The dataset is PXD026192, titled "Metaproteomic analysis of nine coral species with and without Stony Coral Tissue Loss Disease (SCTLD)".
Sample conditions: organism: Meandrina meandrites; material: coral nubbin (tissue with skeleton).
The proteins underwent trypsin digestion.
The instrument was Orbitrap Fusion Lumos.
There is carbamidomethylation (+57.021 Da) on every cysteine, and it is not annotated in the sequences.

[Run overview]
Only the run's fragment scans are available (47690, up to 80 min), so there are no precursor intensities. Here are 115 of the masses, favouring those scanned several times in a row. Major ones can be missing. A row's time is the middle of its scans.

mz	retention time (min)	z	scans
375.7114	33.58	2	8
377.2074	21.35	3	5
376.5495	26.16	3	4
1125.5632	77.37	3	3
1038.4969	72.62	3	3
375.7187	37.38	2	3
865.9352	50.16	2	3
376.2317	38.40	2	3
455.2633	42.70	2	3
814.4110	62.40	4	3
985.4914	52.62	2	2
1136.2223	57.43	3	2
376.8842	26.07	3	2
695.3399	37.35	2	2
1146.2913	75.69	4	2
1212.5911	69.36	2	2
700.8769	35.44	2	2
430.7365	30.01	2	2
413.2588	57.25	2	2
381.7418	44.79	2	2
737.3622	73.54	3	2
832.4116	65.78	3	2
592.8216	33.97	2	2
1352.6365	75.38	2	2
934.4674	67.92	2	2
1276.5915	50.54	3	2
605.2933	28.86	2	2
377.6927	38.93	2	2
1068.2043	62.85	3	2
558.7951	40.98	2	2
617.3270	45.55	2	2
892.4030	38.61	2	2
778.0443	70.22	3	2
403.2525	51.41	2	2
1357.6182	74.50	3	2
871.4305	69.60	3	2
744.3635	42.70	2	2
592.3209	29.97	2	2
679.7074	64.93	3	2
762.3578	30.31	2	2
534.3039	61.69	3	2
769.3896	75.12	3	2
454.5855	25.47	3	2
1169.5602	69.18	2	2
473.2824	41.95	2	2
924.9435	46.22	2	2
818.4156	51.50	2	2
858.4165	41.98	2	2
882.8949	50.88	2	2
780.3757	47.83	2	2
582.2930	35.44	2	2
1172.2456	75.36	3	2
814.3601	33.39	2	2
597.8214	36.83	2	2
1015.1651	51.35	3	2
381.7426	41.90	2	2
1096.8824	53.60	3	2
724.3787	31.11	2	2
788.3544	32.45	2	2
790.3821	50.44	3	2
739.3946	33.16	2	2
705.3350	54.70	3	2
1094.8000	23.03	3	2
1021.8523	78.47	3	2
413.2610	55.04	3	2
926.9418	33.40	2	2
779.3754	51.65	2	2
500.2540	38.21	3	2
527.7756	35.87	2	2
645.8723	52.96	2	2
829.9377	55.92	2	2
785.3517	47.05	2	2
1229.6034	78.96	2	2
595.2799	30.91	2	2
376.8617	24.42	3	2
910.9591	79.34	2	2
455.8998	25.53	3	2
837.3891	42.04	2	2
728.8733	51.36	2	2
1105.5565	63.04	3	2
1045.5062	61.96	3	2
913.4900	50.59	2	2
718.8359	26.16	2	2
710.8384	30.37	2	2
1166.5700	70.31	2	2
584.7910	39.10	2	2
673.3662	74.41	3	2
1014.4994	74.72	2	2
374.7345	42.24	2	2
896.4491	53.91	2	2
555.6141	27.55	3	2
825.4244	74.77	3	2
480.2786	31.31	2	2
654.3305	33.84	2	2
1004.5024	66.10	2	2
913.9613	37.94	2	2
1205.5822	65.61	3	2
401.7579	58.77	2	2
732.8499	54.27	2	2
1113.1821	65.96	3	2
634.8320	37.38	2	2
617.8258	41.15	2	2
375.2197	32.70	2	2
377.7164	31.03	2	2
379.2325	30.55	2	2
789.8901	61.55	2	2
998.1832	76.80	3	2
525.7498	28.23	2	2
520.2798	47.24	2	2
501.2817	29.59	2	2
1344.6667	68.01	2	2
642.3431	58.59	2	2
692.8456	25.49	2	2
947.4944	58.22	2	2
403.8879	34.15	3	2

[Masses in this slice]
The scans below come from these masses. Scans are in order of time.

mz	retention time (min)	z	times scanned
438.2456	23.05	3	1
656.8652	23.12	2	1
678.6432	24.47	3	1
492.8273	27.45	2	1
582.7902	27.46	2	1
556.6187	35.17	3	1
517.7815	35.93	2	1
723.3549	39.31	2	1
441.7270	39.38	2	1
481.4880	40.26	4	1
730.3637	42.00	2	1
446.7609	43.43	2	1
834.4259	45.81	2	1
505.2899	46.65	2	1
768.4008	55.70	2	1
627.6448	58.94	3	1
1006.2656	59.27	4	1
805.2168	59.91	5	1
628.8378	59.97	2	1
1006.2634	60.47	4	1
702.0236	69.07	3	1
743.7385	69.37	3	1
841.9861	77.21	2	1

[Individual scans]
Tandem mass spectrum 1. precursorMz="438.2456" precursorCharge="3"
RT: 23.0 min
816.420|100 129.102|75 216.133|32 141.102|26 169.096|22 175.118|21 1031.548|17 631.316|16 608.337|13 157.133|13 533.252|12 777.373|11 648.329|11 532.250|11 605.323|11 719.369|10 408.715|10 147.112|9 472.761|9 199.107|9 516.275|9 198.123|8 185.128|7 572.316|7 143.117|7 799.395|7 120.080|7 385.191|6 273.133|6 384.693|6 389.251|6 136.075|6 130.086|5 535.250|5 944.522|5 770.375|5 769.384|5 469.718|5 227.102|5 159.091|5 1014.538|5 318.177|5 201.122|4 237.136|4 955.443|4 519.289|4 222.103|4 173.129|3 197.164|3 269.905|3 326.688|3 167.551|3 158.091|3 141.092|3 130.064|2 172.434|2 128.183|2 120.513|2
Fragment annotation: {"a2": 141.10, "AI-CO internal": 157.13, "y1-NH3": 158.09, "b2": 169.10, "IS-CO internal": 173.13, "y1": 175.12, "AI internal": 185.13, "SK-H2O internal": 198.12, "IS internal": 201.12, "SK internal": 216.13, "y3": 389.25, "y7++": 408.72, "y8++": 472.76, "y9++": 516.28, "y5": 605.32, "y11++": 608.34, "y6": 719.37, "y7-NH3": 799.40, "y7": 816.42, "y8": 944.52, "y9": 1031.55}
Sequence: PAISKPNSETIR (confidence 0.99)

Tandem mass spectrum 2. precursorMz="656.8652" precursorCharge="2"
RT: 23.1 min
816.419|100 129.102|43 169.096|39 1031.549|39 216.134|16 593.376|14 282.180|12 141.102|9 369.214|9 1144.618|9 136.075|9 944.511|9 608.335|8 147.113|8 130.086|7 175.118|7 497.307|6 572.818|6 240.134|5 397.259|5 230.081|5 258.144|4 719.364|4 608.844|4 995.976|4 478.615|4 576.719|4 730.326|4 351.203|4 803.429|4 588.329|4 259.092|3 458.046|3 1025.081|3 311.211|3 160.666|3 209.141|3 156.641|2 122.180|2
Same neutral mass as scan 1, at another charge and at about the same time. Shared peaks include that scan's b2, y1, y6, y7, y8, y9 and y11++.
Fragment annotation: {"a2": 141.10, "b2": 169.10, "y1": 175.12, "SK internal": 216.13, "b3": 282.18, "b4-H2O": 351.20, "b4": 369.21, "b5": 497.31, "y10++": 572.82, "y11++": 608.34, "y6": 719.36, "y7": 816.42, "y8": 944.51, "y9": 1031.55, "y10": 1144.62}
Sequence: PAISKPNSETIR (confidence 0.99)

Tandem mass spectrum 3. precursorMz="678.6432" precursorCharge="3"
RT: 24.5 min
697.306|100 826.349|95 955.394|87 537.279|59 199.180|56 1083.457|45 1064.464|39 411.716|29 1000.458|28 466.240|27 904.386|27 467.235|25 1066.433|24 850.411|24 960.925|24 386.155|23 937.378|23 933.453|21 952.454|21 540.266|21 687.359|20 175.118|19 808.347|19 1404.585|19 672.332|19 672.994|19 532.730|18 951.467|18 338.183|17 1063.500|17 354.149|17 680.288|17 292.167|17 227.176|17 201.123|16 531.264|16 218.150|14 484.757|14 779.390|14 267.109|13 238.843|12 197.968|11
Fragment annotation: {"y1": 175.12, "a2": 199.18, "b2": 227.18, "HE internal": 267.11, "y2": 338.18, "y3": 466.24, "b8-H2O++": 467.24, "b9-H2O++": 531.26, "y4": 537.28, "b9++": 540.27, "y5-NH3": 680.29, "b6": 687.36, "y5": 697.31, "y6-H2O": 808.35, "y6": 826.35, "b7": 850.41, "y14++": 904.39, "b8-H2O": 933.45, "y7-H2O": 937.38, "b8": 951.47, "y7": 955.39, "y15++": 960.93, "y8-NH3": 1066.43, "y8": 1083.46, "y11": 1404.59}
Sequence: IIHEHGYTQEECAQYR (confidence 0.99)

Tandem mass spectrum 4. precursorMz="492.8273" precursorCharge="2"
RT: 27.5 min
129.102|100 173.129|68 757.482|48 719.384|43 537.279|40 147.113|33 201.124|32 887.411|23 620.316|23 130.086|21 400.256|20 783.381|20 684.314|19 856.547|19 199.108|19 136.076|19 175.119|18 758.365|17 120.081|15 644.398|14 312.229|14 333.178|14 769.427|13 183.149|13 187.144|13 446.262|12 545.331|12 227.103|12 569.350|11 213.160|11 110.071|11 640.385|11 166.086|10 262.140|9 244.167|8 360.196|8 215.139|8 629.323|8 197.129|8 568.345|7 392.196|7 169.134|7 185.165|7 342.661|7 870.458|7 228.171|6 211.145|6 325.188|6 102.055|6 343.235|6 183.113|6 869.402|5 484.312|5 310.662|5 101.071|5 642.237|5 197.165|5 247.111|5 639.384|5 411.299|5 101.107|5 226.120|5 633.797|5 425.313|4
Fragment annotation: {"a1": 101.11, "y1-H2O": 129.10, "y1-NH3": 130.09, "y1": 147.11, "b2-NH3": 211.15, "b2": 228.17, "y2": 262.14, "VLV internal": 312.23, "y3": 333.18, "VLVV internal": 411.30, "LVVI internal": 425.31, "y4": 446.26, "p-NH3++": 484.31, "y5": 545.33, "y6": 644.40, "y7": 757.48, "y8": 856.55}
Sequence: KVLVVIADK (confidence 0.99)

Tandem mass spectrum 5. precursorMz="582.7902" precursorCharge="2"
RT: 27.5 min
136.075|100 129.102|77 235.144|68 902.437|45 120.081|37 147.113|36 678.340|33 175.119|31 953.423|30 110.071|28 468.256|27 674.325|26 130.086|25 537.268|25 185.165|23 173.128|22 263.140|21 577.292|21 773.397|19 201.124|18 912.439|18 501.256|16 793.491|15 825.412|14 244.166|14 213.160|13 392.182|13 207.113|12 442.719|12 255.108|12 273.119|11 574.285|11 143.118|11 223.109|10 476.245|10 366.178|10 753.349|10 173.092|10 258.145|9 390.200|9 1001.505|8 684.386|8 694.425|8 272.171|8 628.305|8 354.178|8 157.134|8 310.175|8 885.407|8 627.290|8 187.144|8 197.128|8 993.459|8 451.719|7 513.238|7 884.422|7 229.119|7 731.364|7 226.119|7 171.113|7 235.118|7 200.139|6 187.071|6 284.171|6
Fragment annotation: {"H immonium": 110.07, "F immonium": 120.08, "y1-H2O": 129.10, "y1-NH3": 130.09, "Y immonium": 136.08, "y1": 147.11, "VE-CO internal": 201.12, "VE internal": 229.12, "a2": 235.14, "y2-H2O": 258.15, "b2": 263.14, "EVH internal": 366.18, "y3": 390.20, "b3": 392.18, "y7-H2O++": 442.72, "y7++": 451.72, "y8++": 501.26, "y4": 537.27, "b5": 628.31, "y5": 674.33, "y6": 773.40, "y7-H2O": 884.42, "y7-NH3": 885.41, "y7": 902.44, "y8": 1001.51}
Sequence: YVEVHFNEK (confidence 0.99)

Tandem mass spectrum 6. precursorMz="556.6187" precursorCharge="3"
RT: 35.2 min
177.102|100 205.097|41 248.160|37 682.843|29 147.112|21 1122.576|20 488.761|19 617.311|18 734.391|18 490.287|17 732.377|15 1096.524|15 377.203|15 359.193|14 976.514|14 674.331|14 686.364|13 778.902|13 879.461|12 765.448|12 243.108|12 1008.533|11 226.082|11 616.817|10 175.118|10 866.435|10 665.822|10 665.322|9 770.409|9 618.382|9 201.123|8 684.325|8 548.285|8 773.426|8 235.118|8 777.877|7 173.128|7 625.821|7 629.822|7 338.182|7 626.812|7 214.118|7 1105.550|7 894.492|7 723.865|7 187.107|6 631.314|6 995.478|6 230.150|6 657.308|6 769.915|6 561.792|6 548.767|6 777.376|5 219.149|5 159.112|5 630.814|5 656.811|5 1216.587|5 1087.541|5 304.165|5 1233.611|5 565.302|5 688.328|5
Fragment annotation: {"y1": 147.11, "a2": 177.10, "b2": 205.10, "VN internal": 214.12, "y2-H2O": 230.15, "NQ internal": 243.11, "y2": 248.16, "b3": 304.17, "y3-H2O": 359.19, "y3": 377.20, "y4": 490.29, "y9++": 561.79, "y10-H2O++": 616.82, "y10-NH3++": 617.31, "y5": 618.38, "y10++": 625.82, "y11-NH3++": 674.33, "y11++": 682.84, "y12-NH3++": 723.87, "y12++": 732.38, "y6": 765.45, "y7": 894.49, "y8": 1008.53, "y9-NH3": 1105.55, "y9": 1122.58, "y10-NH3": 1233.61}
Sequence: GFVNQNNEFKIETK (confidence 0.99)

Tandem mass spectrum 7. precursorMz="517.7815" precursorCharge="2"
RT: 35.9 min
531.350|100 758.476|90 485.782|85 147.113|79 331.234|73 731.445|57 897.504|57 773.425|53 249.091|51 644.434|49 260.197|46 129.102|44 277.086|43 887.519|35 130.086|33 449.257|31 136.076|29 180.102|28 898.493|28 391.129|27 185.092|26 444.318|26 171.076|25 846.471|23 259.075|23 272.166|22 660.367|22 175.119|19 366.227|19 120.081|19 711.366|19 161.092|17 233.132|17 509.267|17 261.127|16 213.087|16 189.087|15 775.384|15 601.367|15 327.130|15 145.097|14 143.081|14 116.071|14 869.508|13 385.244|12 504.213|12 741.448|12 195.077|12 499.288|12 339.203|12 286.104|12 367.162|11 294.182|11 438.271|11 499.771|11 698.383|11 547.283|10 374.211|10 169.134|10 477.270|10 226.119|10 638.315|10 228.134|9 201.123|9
Fragment annotation: {"y1-H2O": 129.10, "y1-NH3": 130.09, "y1": 147.11, "IS internal": 201.12, "b2-CH4SO": 213.09, "NI internal": 228.13, "a2": 249.09, "b2-H2O": 259.08, "y2": 260.20, "b2": 277.09, "b3-CH4SO": 327.13, "y3": 331.23, "ISIA internal": 385.24, "b3": 391.13, "y4": 444.32, "p-CH4SO++": 485.78, "b4": 504.21, "p-NH3++": 509.27, "y5": 531.35, "y6": 644.43, "b7-CH4SO": 711.37, "y7-NH3": 741.45, "y7": 758.48, "y8-H2O": 869.51, "y8": 887.52}
Sequence: M(ox)ENISIALK (confidence 0.99)

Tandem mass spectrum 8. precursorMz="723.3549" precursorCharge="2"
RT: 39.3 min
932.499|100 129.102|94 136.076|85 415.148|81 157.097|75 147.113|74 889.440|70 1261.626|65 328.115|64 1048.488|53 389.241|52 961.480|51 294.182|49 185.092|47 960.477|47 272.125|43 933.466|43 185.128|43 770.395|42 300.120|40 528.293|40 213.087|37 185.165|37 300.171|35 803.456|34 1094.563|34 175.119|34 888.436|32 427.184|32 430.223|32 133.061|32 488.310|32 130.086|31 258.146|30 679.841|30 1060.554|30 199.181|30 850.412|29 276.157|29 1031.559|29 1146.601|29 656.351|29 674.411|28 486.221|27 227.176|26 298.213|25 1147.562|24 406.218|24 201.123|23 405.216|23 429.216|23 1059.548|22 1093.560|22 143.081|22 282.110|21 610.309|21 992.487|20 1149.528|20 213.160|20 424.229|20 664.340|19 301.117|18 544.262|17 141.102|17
Fragment annotation: {"y1-H2O": 129.10, "y1-NH3": 130.09, "y1": 147.11, "a2": 157.10, "b2": 185.09, "a3": 272.13, "b3-H2O": 282.11, "b3": 300.12, "PDD internal": 328.12, "b4": 415.15, "PDDV internal": 427.18, "y6": 674.41, "y12++": 679.84, "y7": 803.46, "y8": 932.50, "y9": 1031.56, "y10": 1146.60, "y11": 1261.63}
Sequence: SPDDVEESIVLDK (confidence 0.98)

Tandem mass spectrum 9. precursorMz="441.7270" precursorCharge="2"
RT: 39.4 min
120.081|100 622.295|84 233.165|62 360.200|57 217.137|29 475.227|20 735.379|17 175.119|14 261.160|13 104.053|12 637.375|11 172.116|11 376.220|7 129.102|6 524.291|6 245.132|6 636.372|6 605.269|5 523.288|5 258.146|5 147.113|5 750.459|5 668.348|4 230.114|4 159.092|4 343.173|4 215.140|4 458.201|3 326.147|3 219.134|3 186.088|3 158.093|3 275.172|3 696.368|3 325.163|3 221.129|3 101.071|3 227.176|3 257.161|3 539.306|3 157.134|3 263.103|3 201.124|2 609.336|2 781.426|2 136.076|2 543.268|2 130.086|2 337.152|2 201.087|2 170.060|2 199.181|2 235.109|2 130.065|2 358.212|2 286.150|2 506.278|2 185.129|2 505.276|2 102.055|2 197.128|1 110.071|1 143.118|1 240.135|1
Fragment annotation: {"Q immonium": 101.07, "F immonium": 120.08, "y1-NH3": 158.09, "y1": 175.12, "GQ internal": 186.09, "a2": 233.17, "FD-CO internal": 235.11, "b2": 261.16, "FD internal": 263.10, "y2-NH3": 286.15, "y3-NH3": 343.17, "y3": 360.20, "y4-NH3": 458.20, "y4": 475.23, "y5-NH3": 605.27, "y5": 622.30, "y6": 735.38}
Sequence: FLFDGQR (confidence 0.90)

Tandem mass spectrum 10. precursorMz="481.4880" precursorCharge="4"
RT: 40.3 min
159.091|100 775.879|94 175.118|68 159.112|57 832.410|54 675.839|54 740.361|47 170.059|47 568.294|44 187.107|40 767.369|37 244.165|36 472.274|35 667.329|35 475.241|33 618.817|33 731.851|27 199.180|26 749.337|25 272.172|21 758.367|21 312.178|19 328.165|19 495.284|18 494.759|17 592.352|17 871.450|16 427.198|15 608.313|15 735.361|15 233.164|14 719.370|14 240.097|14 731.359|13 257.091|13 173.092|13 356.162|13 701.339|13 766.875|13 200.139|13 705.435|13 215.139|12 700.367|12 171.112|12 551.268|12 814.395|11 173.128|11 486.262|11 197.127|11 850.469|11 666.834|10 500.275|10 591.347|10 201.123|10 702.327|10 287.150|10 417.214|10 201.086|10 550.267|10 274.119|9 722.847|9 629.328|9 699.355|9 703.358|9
Fragment annotation: {"W immonium": 159.09, "SV-CO internal": 159.11, "VA internal": 171.11, "AE-CO internal": 173.09, "y1": 175.12, "SV internal": 187.11, "AE internal": 201.09, "b2": 274.12, "y2": 312.18, "y3": 475.24, "y7++": 494.76, "y8++": 568.29, "y9++": 618.82, "y10-H2O++": 666.83, "y10-NH3++": 667.33, "y10++": 675.84, "y11-H2O++": 731.36, "y11-NH3++": 731.85, "y5": 735.36, "y11++": 740.36, "y12-H2O++": 766.88, "y12-NH3++": 767.37, "y12++": 775.88, "y6": 832.41}
Sequence: WSVAENTFRPPYYHR (confidence 0.99)

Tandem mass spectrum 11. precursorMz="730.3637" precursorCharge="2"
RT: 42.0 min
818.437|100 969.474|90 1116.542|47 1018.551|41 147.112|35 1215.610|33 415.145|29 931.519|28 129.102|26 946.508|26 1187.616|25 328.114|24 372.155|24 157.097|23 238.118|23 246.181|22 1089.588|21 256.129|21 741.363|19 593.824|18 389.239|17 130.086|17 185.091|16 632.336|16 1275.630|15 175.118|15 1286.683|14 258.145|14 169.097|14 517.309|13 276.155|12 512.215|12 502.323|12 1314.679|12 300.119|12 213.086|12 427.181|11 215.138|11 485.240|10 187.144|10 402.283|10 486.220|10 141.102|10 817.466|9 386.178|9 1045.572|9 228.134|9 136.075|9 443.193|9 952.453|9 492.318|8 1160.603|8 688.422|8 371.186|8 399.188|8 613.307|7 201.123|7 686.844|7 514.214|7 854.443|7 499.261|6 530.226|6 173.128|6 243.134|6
Fragment annotation: nothing assigned
Sequence: unknown

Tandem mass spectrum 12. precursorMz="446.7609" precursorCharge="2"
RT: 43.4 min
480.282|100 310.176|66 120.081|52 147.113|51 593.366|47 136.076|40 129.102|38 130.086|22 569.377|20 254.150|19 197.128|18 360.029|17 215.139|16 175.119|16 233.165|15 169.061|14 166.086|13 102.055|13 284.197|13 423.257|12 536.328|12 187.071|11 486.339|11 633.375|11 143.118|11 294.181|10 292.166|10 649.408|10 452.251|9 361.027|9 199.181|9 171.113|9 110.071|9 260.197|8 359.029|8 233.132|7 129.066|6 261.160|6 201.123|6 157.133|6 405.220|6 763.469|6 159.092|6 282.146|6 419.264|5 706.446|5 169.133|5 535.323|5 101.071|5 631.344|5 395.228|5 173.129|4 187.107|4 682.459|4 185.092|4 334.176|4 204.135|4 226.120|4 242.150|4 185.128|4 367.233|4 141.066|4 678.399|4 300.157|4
Fragment annotation: {"a1": 102.06, "y1-H2O": 129.10, "y1-NH3": 130.09, "Y immonium": 136.08, "GI-CO internal": 143.12, "y1": 147.11, "b2-H2O": 169.06, "GI internal": 171.11, "b2": 187.07, "b3-H2O": 282.15, "GIL internal": 284.20, "y2-H2O": 292.17, "b3": 300.16, "y2": 310.18, "GLY internal": 334.18, "b4-H2O": 395.23, "y3": 423.26, "b5-H2O": 452.25, "y4": 480.28, "y5": 593.37, "y6": 706.45, "y7": 763.47}
Sequence: EGILGLYK (confidence 0.50); else EGLLGLYK (confidence 0.50)

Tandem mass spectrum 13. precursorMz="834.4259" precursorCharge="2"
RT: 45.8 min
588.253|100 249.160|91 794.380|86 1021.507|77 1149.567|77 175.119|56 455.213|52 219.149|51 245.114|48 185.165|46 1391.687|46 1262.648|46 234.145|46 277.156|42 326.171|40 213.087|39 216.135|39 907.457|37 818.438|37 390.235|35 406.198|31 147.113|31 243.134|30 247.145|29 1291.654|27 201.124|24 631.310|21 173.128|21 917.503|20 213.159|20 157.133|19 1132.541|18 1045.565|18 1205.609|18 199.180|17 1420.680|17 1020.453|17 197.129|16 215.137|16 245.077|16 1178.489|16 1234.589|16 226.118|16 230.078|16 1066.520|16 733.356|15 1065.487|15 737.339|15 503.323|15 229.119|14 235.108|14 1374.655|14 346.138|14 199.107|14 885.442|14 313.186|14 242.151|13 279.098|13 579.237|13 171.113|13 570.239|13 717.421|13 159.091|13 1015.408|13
Fragment annotation: {"y1": 175.12, "a2": 249.16, "b2": 277.16, "b3": 406.20, "y5": 631.31, "y6": 794.38, "y7": 907.46, "y8": 1021.51, "y9-NH3": 1132.54, "y9": 1149.57, "y10": 1262.65, "y11-NH3": 1374.66, "y11": 1391.69}
Sequence: YIELQNIYQEQAR (confidence 0.99)

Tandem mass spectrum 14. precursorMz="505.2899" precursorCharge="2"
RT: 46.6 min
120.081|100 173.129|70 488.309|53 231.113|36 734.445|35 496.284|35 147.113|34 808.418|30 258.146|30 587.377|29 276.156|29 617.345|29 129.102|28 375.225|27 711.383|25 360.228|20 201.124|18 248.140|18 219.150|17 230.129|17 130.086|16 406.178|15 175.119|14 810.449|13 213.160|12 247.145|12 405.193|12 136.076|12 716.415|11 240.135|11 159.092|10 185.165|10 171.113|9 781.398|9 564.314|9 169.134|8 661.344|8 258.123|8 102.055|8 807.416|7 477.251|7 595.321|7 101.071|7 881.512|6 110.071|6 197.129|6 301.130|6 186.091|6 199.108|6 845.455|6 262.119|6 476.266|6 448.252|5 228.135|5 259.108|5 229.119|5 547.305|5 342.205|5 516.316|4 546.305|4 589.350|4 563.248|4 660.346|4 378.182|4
Fragment annotation: {"a1": 101.07, "E immonium": 102.06, "F immonium": 120.08, "y1-H2O": 129.10, "y1-NH3": 130.09, "y1": 147.11, "VL-CO internal": 185.17, "VE-CO internal": 201.12, "VL internal": 213.16, "FV-CO internal": 219.15, "VE internal": 229.12, "FV internal": 247.15, "a2": 248.14, "b2-H2O": 258.12, "y2-H2O": 258.15, "b2-NH3": 259.11, "y2": 276.16, "LVE internal": 342.21, "FVL internal": 360.23, "y3": 375.23, "b3-H2O": 405.19, "b3-NH3": 406.18, "y4": 488.31, "p-H2O++": 496.28, "y5": 587.38, "b5-H2O": 617.35, "b6-H2O": 716.42, "y6": 734.45, "b7-H2O": 845.46, "y7": 881.51}
Sequence: QFFVLVEK (confidence 0.99)

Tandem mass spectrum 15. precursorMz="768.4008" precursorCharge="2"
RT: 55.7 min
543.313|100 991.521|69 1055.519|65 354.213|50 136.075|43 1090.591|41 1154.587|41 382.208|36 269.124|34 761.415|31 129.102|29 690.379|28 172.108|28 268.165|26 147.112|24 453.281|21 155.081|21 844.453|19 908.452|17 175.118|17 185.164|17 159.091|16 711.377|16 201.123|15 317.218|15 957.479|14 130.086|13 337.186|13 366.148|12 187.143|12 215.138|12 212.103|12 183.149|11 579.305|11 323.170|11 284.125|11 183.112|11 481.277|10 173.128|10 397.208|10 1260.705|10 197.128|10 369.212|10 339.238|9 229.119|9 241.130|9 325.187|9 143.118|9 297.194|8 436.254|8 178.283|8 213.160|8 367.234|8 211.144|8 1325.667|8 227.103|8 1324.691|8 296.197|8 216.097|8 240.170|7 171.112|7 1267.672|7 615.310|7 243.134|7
Fragment annotation: {"y1-H2O": 129.10, "y1-NH3": 130.09, "y1": 147.11, "b3": 212.10, "a4": 241.13, "PGL internal": 268.17, "b4": 269.12, "PEG internal": 284.13, "y3": 317.22, "GPGL internal": 325.19, "a5": 354.21, "FM(ox)A internal": 366.15, "PGLV internal": 367.23, "b5": 382.21, "PEGI internal": 397.21, "a6": 453.28, "b6": 481.28, "y5": 543.31, "y6": 690.38, "y13++": 711.38, "y7": 761.42, "y8-CH4SO": 844.45, "y8": 908.45, "y9-CH4SO": 991.52, "y9": 1055.52, "y10-CH4SO": 1090.59, "y10": 1154.59, "y11": 1267.67, "y12": 1324.69}
Sequence: GGPGLVFM(ox)AFPEGIK (confidence 0.99)

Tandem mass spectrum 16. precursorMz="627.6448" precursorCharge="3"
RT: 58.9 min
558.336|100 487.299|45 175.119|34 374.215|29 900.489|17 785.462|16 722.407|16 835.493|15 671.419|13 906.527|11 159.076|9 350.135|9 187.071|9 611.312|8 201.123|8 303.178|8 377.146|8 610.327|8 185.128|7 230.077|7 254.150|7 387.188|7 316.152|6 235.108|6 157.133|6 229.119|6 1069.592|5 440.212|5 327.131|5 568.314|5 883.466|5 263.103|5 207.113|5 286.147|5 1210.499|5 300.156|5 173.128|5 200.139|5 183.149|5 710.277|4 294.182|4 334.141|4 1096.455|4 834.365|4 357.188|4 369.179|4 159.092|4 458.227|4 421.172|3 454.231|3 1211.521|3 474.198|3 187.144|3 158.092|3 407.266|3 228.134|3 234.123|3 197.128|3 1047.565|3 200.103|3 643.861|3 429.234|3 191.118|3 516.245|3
Fragment annotation: {"IA-CO internal": 157.13, "y1-NH3": 158.09, "b2": 159.08, "SI-CO internal": 173.13, "y1": 175.12, "IA internal": 185.13, "DA internal": 187.07, "AQ internal": 200.10, "NI-CO internal": 200.14, "SI internal": 201.12, "NI internal": 228.13, "ID internal": 229.12, "DN internal": 230.08, "FD-CO internal": 235.11, "b3-H2O": 254.15, "FD internal": 263.10, "IDA internal": 300.16, "y2": 303.18, "SID internal": 316.15, "DAF internal": 334.14, "y3-NH3": 357.19, "b4-H2O": 369.18, "y3": 374.22, "FDN internal": 377.15, "b4": 387.19, "b5-H2O": 440.21, "b5": 458.23, "y4": 487.30, "y5": 558.34, "y6": 671.42, "y7": 785.46, "b8": 834.37, "y8-NH3": 883.47, "y8": 900.49, "y9": 1047.57, "b10": 1096.46, "b11": 1210.50}
Sequence: ASIDAFDNFDNIALAQR (confidence 0.99)

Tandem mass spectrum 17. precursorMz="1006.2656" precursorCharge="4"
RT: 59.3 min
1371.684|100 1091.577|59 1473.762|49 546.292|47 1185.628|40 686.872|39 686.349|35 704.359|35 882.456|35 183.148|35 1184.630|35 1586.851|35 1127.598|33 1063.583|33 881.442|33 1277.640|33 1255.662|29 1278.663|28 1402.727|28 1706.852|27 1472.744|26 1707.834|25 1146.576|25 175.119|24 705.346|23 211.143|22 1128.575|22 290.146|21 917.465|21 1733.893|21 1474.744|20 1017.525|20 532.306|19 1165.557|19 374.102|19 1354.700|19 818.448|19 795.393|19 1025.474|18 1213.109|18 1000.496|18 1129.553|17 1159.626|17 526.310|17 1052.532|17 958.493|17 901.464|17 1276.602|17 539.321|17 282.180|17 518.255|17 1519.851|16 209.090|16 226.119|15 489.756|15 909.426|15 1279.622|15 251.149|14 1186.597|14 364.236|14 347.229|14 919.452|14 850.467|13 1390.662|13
Fragment annotation: {"PLA internal": 282.18, "y3": 347.23, "b9++": 489.76, "b5": 526.31, "b10++": 546.29, "y12++": 686.35, "b13++": 686.87, "b8": 881.44, "b17++": 901.46, "b18++": 958.49, "y9-NH3": 1000.50, "y9": 1017.53, "a10": 1063.58, "b10": 1091.58, "y10-H2O": 1128.58, "y10-NH3": 1129.55, "y10": 1146.58, "y12": 1371.68, "y13": 1472.74, "y15": 1706.85}
Sequence: RPSGKPEEPLPLALNSDNTLSVSFTPQETGEHFVTVK (confidence 0.90)

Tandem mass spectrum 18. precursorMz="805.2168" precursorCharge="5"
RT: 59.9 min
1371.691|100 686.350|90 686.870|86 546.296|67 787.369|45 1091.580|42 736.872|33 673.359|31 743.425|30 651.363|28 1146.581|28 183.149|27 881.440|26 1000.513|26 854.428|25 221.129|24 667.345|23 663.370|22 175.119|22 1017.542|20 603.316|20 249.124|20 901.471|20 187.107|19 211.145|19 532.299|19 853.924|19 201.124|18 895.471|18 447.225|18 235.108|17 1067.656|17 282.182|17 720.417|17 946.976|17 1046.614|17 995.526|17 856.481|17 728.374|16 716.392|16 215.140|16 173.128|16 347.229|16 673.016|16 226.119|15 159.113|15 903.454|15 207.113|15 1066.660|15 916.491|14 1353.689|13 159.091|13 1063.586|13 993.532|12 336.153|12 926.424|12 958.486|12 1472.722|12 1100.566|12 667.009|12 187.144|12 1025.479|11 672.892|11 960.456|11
Same neutral mass as scan 17, in a different charge state. The peaks in common include scan 17's b17++, b18++, y3, y9, y10, y12, y12++ and y13.
Fragment annotation: {"SV-CO internal": 159.11, "LS-CO internal": 173.13, "PL-CO internal": 183.15, "SV internal": 187.11, "LS internal": 201.12, "SF-CO internal": 207.11, "PL internal": 211.15, "y4-NH3++": 215.14, "FT-CO internal": 221.13, "PQ internal": 226.12, "SF internal": 235.11, "FT internal": 249.12, "PLA internal": 282.18, "SFT internal": 336.15, "y3": 347.23, "b10++": 546.30, "b12++": 651.36, "b19+++": 673.02, "y12++": 686.35, "y13++": 736.87, "b14++": 743.43, "y15++": 853.92, "y15++ M+1": 854.43, "b8": 881.44, "b17++": 901.47, "y16++": 903.45, "y8": 916.49, "y17++": 946.98, "b18++": 958.49, "y9-NH3": 1000.51, "y9": 1017.54, "a10": 1063.59, "b10": 1091.58, "b21-NH3++": 1100.57, "y10": 1146.58, "y12-H2O": 1353.69, "y12": 1371.69, "y13": 1472.72}
Sequence: RPSGKPEEPLPLALNSDNTLSVSFTPQETGEHFVTVK (confidence 0.90)

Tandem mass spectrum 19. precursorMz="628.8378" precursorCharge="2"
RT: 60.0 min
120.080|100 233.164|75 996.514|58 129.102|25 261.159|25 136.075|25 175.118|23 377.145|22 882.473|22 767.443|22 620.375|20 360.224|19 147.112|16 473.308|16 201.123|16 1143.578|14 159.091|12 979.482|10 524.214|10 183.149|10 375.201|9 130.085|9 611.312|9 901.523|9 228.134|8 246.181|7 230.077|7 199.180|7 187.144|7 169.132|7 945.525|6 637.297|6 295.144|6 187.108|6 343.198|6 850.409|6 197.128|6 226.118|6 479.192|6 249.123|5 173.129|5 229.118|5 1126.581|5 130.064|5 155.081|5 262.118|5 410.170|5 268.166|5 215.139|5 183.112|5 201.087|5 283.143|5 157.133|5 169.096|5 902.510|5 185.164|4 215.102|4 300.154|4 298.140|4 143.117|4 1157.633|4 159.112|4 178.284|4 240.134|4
Fragment annotation: {"F immonium": 120.08, "y1-H2O": 129.10, "y1-NH3": 130.09, "y1": 147.11, "LN internal": 228.13, "ND internal": 230.08, "a2": 233.16, "y2": 246.18, "b2": 261.16, "FN internal": 262.12, "FF internal": 295.14, "y3-NH3": 343.20, "y3": 360.22, "b3": 375.20, "FND internal": 377.15, "DFF internal": 410.17, "y4": 473.31, "FNDF internal": 524.21, "y5": 620.38, "b5": 637.30, "y6": 767.44, "y7": 882.47, "y8-NH3": 979.48, "y8": 996.51, "y9": 1143.58}
Sequence: LFNDFFLNVK (confidence 0.99)

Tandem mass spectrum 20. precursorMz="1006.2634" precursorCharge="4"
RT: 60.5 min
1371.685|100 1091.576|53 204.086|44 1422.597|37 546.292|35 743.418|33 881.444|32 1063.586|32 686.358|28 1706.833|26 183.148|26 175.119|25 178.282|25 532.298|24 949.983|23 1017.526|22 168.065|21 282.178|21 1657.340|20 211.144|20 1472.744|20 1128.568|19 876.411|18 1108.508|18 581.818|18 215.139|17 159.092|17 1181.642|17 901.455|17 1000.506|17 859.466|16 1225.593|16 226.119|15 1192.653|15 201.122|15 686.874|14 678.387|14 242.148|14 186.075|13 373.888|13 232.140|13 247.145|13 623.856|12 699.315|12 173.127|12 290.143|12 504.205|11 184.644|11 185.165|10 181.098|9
The same precursor as scan 17. The peaks in common include scan 17's b10, b10++, b13++, y9, y12, y12++, y13 and y15.
Fragment annotation: {"LS-CO internal": 173.13, "PL-CO internal": 183.15, "LS internal": 201.12, "PL internal": 211.14, "y4-NH3++": 215.14, "PQ internal": 226.12, "FV internal": 247.15, "PLA internal": 282.18, "b10++": 546.29, "y12++": 686.36, "b13++": 686.87, "b14++": 743.42, "y7": 859.47, "b8": 881.44, "b18-NH3++": 949.98, "y9-NH3": 1000.51, "y9": 1017.53, "a10": 1063.59, "b10": 1091.58, "y10-H2O": 1128.57, "y12": 1371.69, "y13": 1472.74, "y15": 1706.83}
Sequence: RPSGKPEEPLPLALNSDNTLSVSFTPQETGEHFVTVK (confidence 0.90)

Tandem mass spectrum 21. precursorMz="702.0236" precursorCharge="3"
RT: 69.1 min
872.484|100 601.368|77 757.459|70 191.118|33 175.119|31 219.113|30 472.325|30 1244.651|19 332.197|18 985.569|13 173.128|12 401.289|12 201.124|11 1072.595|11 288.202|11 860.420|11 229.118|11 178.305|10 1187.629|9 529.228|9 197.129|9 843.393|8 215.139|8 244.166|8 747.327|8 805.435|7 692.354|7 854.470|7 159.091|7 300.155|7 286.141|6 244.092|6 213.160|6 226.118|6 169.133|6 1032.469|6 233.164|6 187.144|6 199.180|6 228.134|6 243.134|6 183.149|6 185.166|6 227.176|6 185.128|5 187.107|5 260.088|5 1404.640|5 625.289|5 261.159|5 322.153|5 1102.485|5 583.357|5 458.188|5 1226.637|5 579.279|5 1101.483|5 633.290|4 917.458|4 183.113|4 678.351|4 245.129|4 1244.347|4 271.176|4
Fragment annotation: {"SL-CO internal": 173.13, "y1": 175.12, "SL-H2O internal": 183.11, "LA internal": 185.13, "a2": 191.12, "LI-CO internal": 199.18, "SL internal": 201.12, "b2": 219.11, "LI internal": 227.18, "NL internal": 228.13, "LD internal": 229.12, "FL-CO internal": 233.16, "GDS internal": 260.09, "FL internal": 261.16, "y2-NH3": 271.18, "LGD internal": 286.14, "y2": 288.20, "LAD internal": 300.16, "b3": 332.20, "y3": 401.29, "DDNL internal": 458.19, "y4": 472.33, "y5-H2O": 583.36, "y5": 601.37, "b6": 633.29, "b7": 747.33, "y7": 757.46, "b8-NH3": 843.39, "y8-H2O": 854.47, "b8": 860.42, "y8": 872.48, "y9": 985.57, "b10": 1032.47, "y10": 1072.60, "b11-H2O": 1101.48, "b11-H2O M+1": 1102.49, "y11": 1187.63, "y12-H2O": 1226.64, "y12": 1244.65, "b14": 1404.64}
Sequence: AFLADDNLGDSLDGVEALIR (confidence 0.99)

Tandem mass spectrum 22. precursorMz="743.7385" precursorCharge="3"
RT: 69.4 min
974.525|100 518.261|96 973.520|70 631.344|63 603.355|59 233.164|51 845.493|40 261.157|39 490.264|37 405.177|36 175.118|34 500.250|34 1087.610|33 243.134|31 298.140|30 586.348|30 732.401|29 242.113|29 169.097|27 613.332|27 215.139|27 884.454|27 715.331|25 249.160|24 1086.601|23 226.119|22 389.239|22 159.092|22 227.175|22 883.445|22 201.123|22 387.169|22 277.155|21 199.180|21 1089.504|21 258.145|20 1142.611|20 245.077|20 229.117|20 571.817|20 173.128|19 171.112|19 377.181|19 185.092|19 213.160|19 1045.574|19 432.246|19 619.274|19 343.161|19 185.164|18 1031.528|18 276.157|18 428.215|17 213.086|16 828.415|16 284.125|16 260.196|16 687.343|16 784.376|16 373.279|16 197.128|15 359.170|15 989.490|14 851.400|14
Fragment annotation: {"a2": 215.14, "b2": 243.13, "y2": 260.20, "y3": 373.28, "b4": 428.22, "b7": 784.38, "b8": 883.45, "y9": 973.52, "y10": 1086.60}
Sequence: LEQGIQDVFILGEDEGLILK (confidence 0.90)

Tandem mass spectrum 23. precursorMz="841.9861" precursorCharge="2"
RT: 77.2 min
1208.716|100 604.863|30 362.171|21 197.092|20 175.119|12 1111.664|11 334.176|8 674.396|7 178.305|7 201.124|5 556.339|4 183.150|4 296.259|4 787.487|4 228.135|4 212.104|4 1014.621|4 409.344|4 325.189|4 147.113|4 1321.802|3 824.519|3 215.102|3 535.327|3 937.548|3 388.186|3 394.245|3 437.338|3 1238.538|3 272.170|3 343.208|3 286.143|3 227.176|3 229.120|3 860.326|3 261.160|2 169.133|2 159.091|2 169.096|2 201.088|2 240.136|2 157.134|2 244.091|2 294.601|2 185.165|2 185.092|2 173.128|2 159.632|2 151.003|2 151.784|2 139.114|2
Fragment annotation: {"AP internal": 169.10, "y1": 175.12, "b2-H2O": 197.09, "PN internal": 212.10, "b2": 215.10, "LL internal": 227.18, "NL internal": 228.14, "FL internal": 261.16, "y2": 272.17, "PNL internal": 325.19, "a3": 334.18, "y3": 343.21, "b3": 362.17, "y7++": 394.25, "PPNLL internal": 535.33, "y10++": 556.34, "y11++": 604.86, "y6": 674.40, "y7": 787.49, "y9": 1014.62, "y10": 1111.66, "y11": 1208.72, "y12": 1321.80}
Sequence: (ac)-TAFLPPNLLALFAPR (confidence 0.99)

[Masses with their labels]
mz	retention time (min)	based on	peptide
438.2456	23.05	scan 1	PAISKPNSETIR
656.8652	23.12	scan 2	PAISKPNSETIR
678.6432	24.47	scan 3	IIHEHGYTQEECAQYR
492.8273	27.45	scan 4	KVLVVIADK
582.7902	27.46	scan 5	YVEVHFNEK
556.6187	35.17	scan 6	GFVNQNNEFKIETK
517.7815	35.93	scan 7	M(ox)ENISIALK
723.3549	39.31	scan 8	SPDDVEESIVLDK
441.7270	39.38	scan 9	FLFDGQR
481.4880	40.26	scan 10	WSVAENTFRPPYYHR
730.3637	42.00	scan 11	unassigned
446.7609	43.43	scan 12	EGILGLYK (I or L uncertain)
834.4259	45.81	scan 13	YIELQNIYQEQAR
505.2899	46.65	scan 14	QFFVLVEK
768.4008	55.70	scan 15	GGPGLVFM(ox)AFPEGIK
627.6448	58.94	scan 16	ASIDAFDNFDNIALAQR
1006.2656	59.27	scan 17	RPSGKPEEPLPLALNSDNTLSVSFTPQETGEHFVTVK
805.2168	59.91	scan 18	RPSGKPEEPLPLALNSDNTLSVSFTPQETGEHFVTVK
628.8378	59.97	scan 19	LFNDFFLNVK
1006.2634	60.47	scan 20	RPSGKPEEPLPLALNSDNTLSVSFTPQETGEHFVTVK
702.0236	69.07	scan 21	AFLADDNLGDSLDGVEALIR
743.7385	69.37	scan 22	LEQGIQDVFILGEDEGLILK
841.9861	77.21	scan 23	(ac)-TAFLPPNLLALFAPR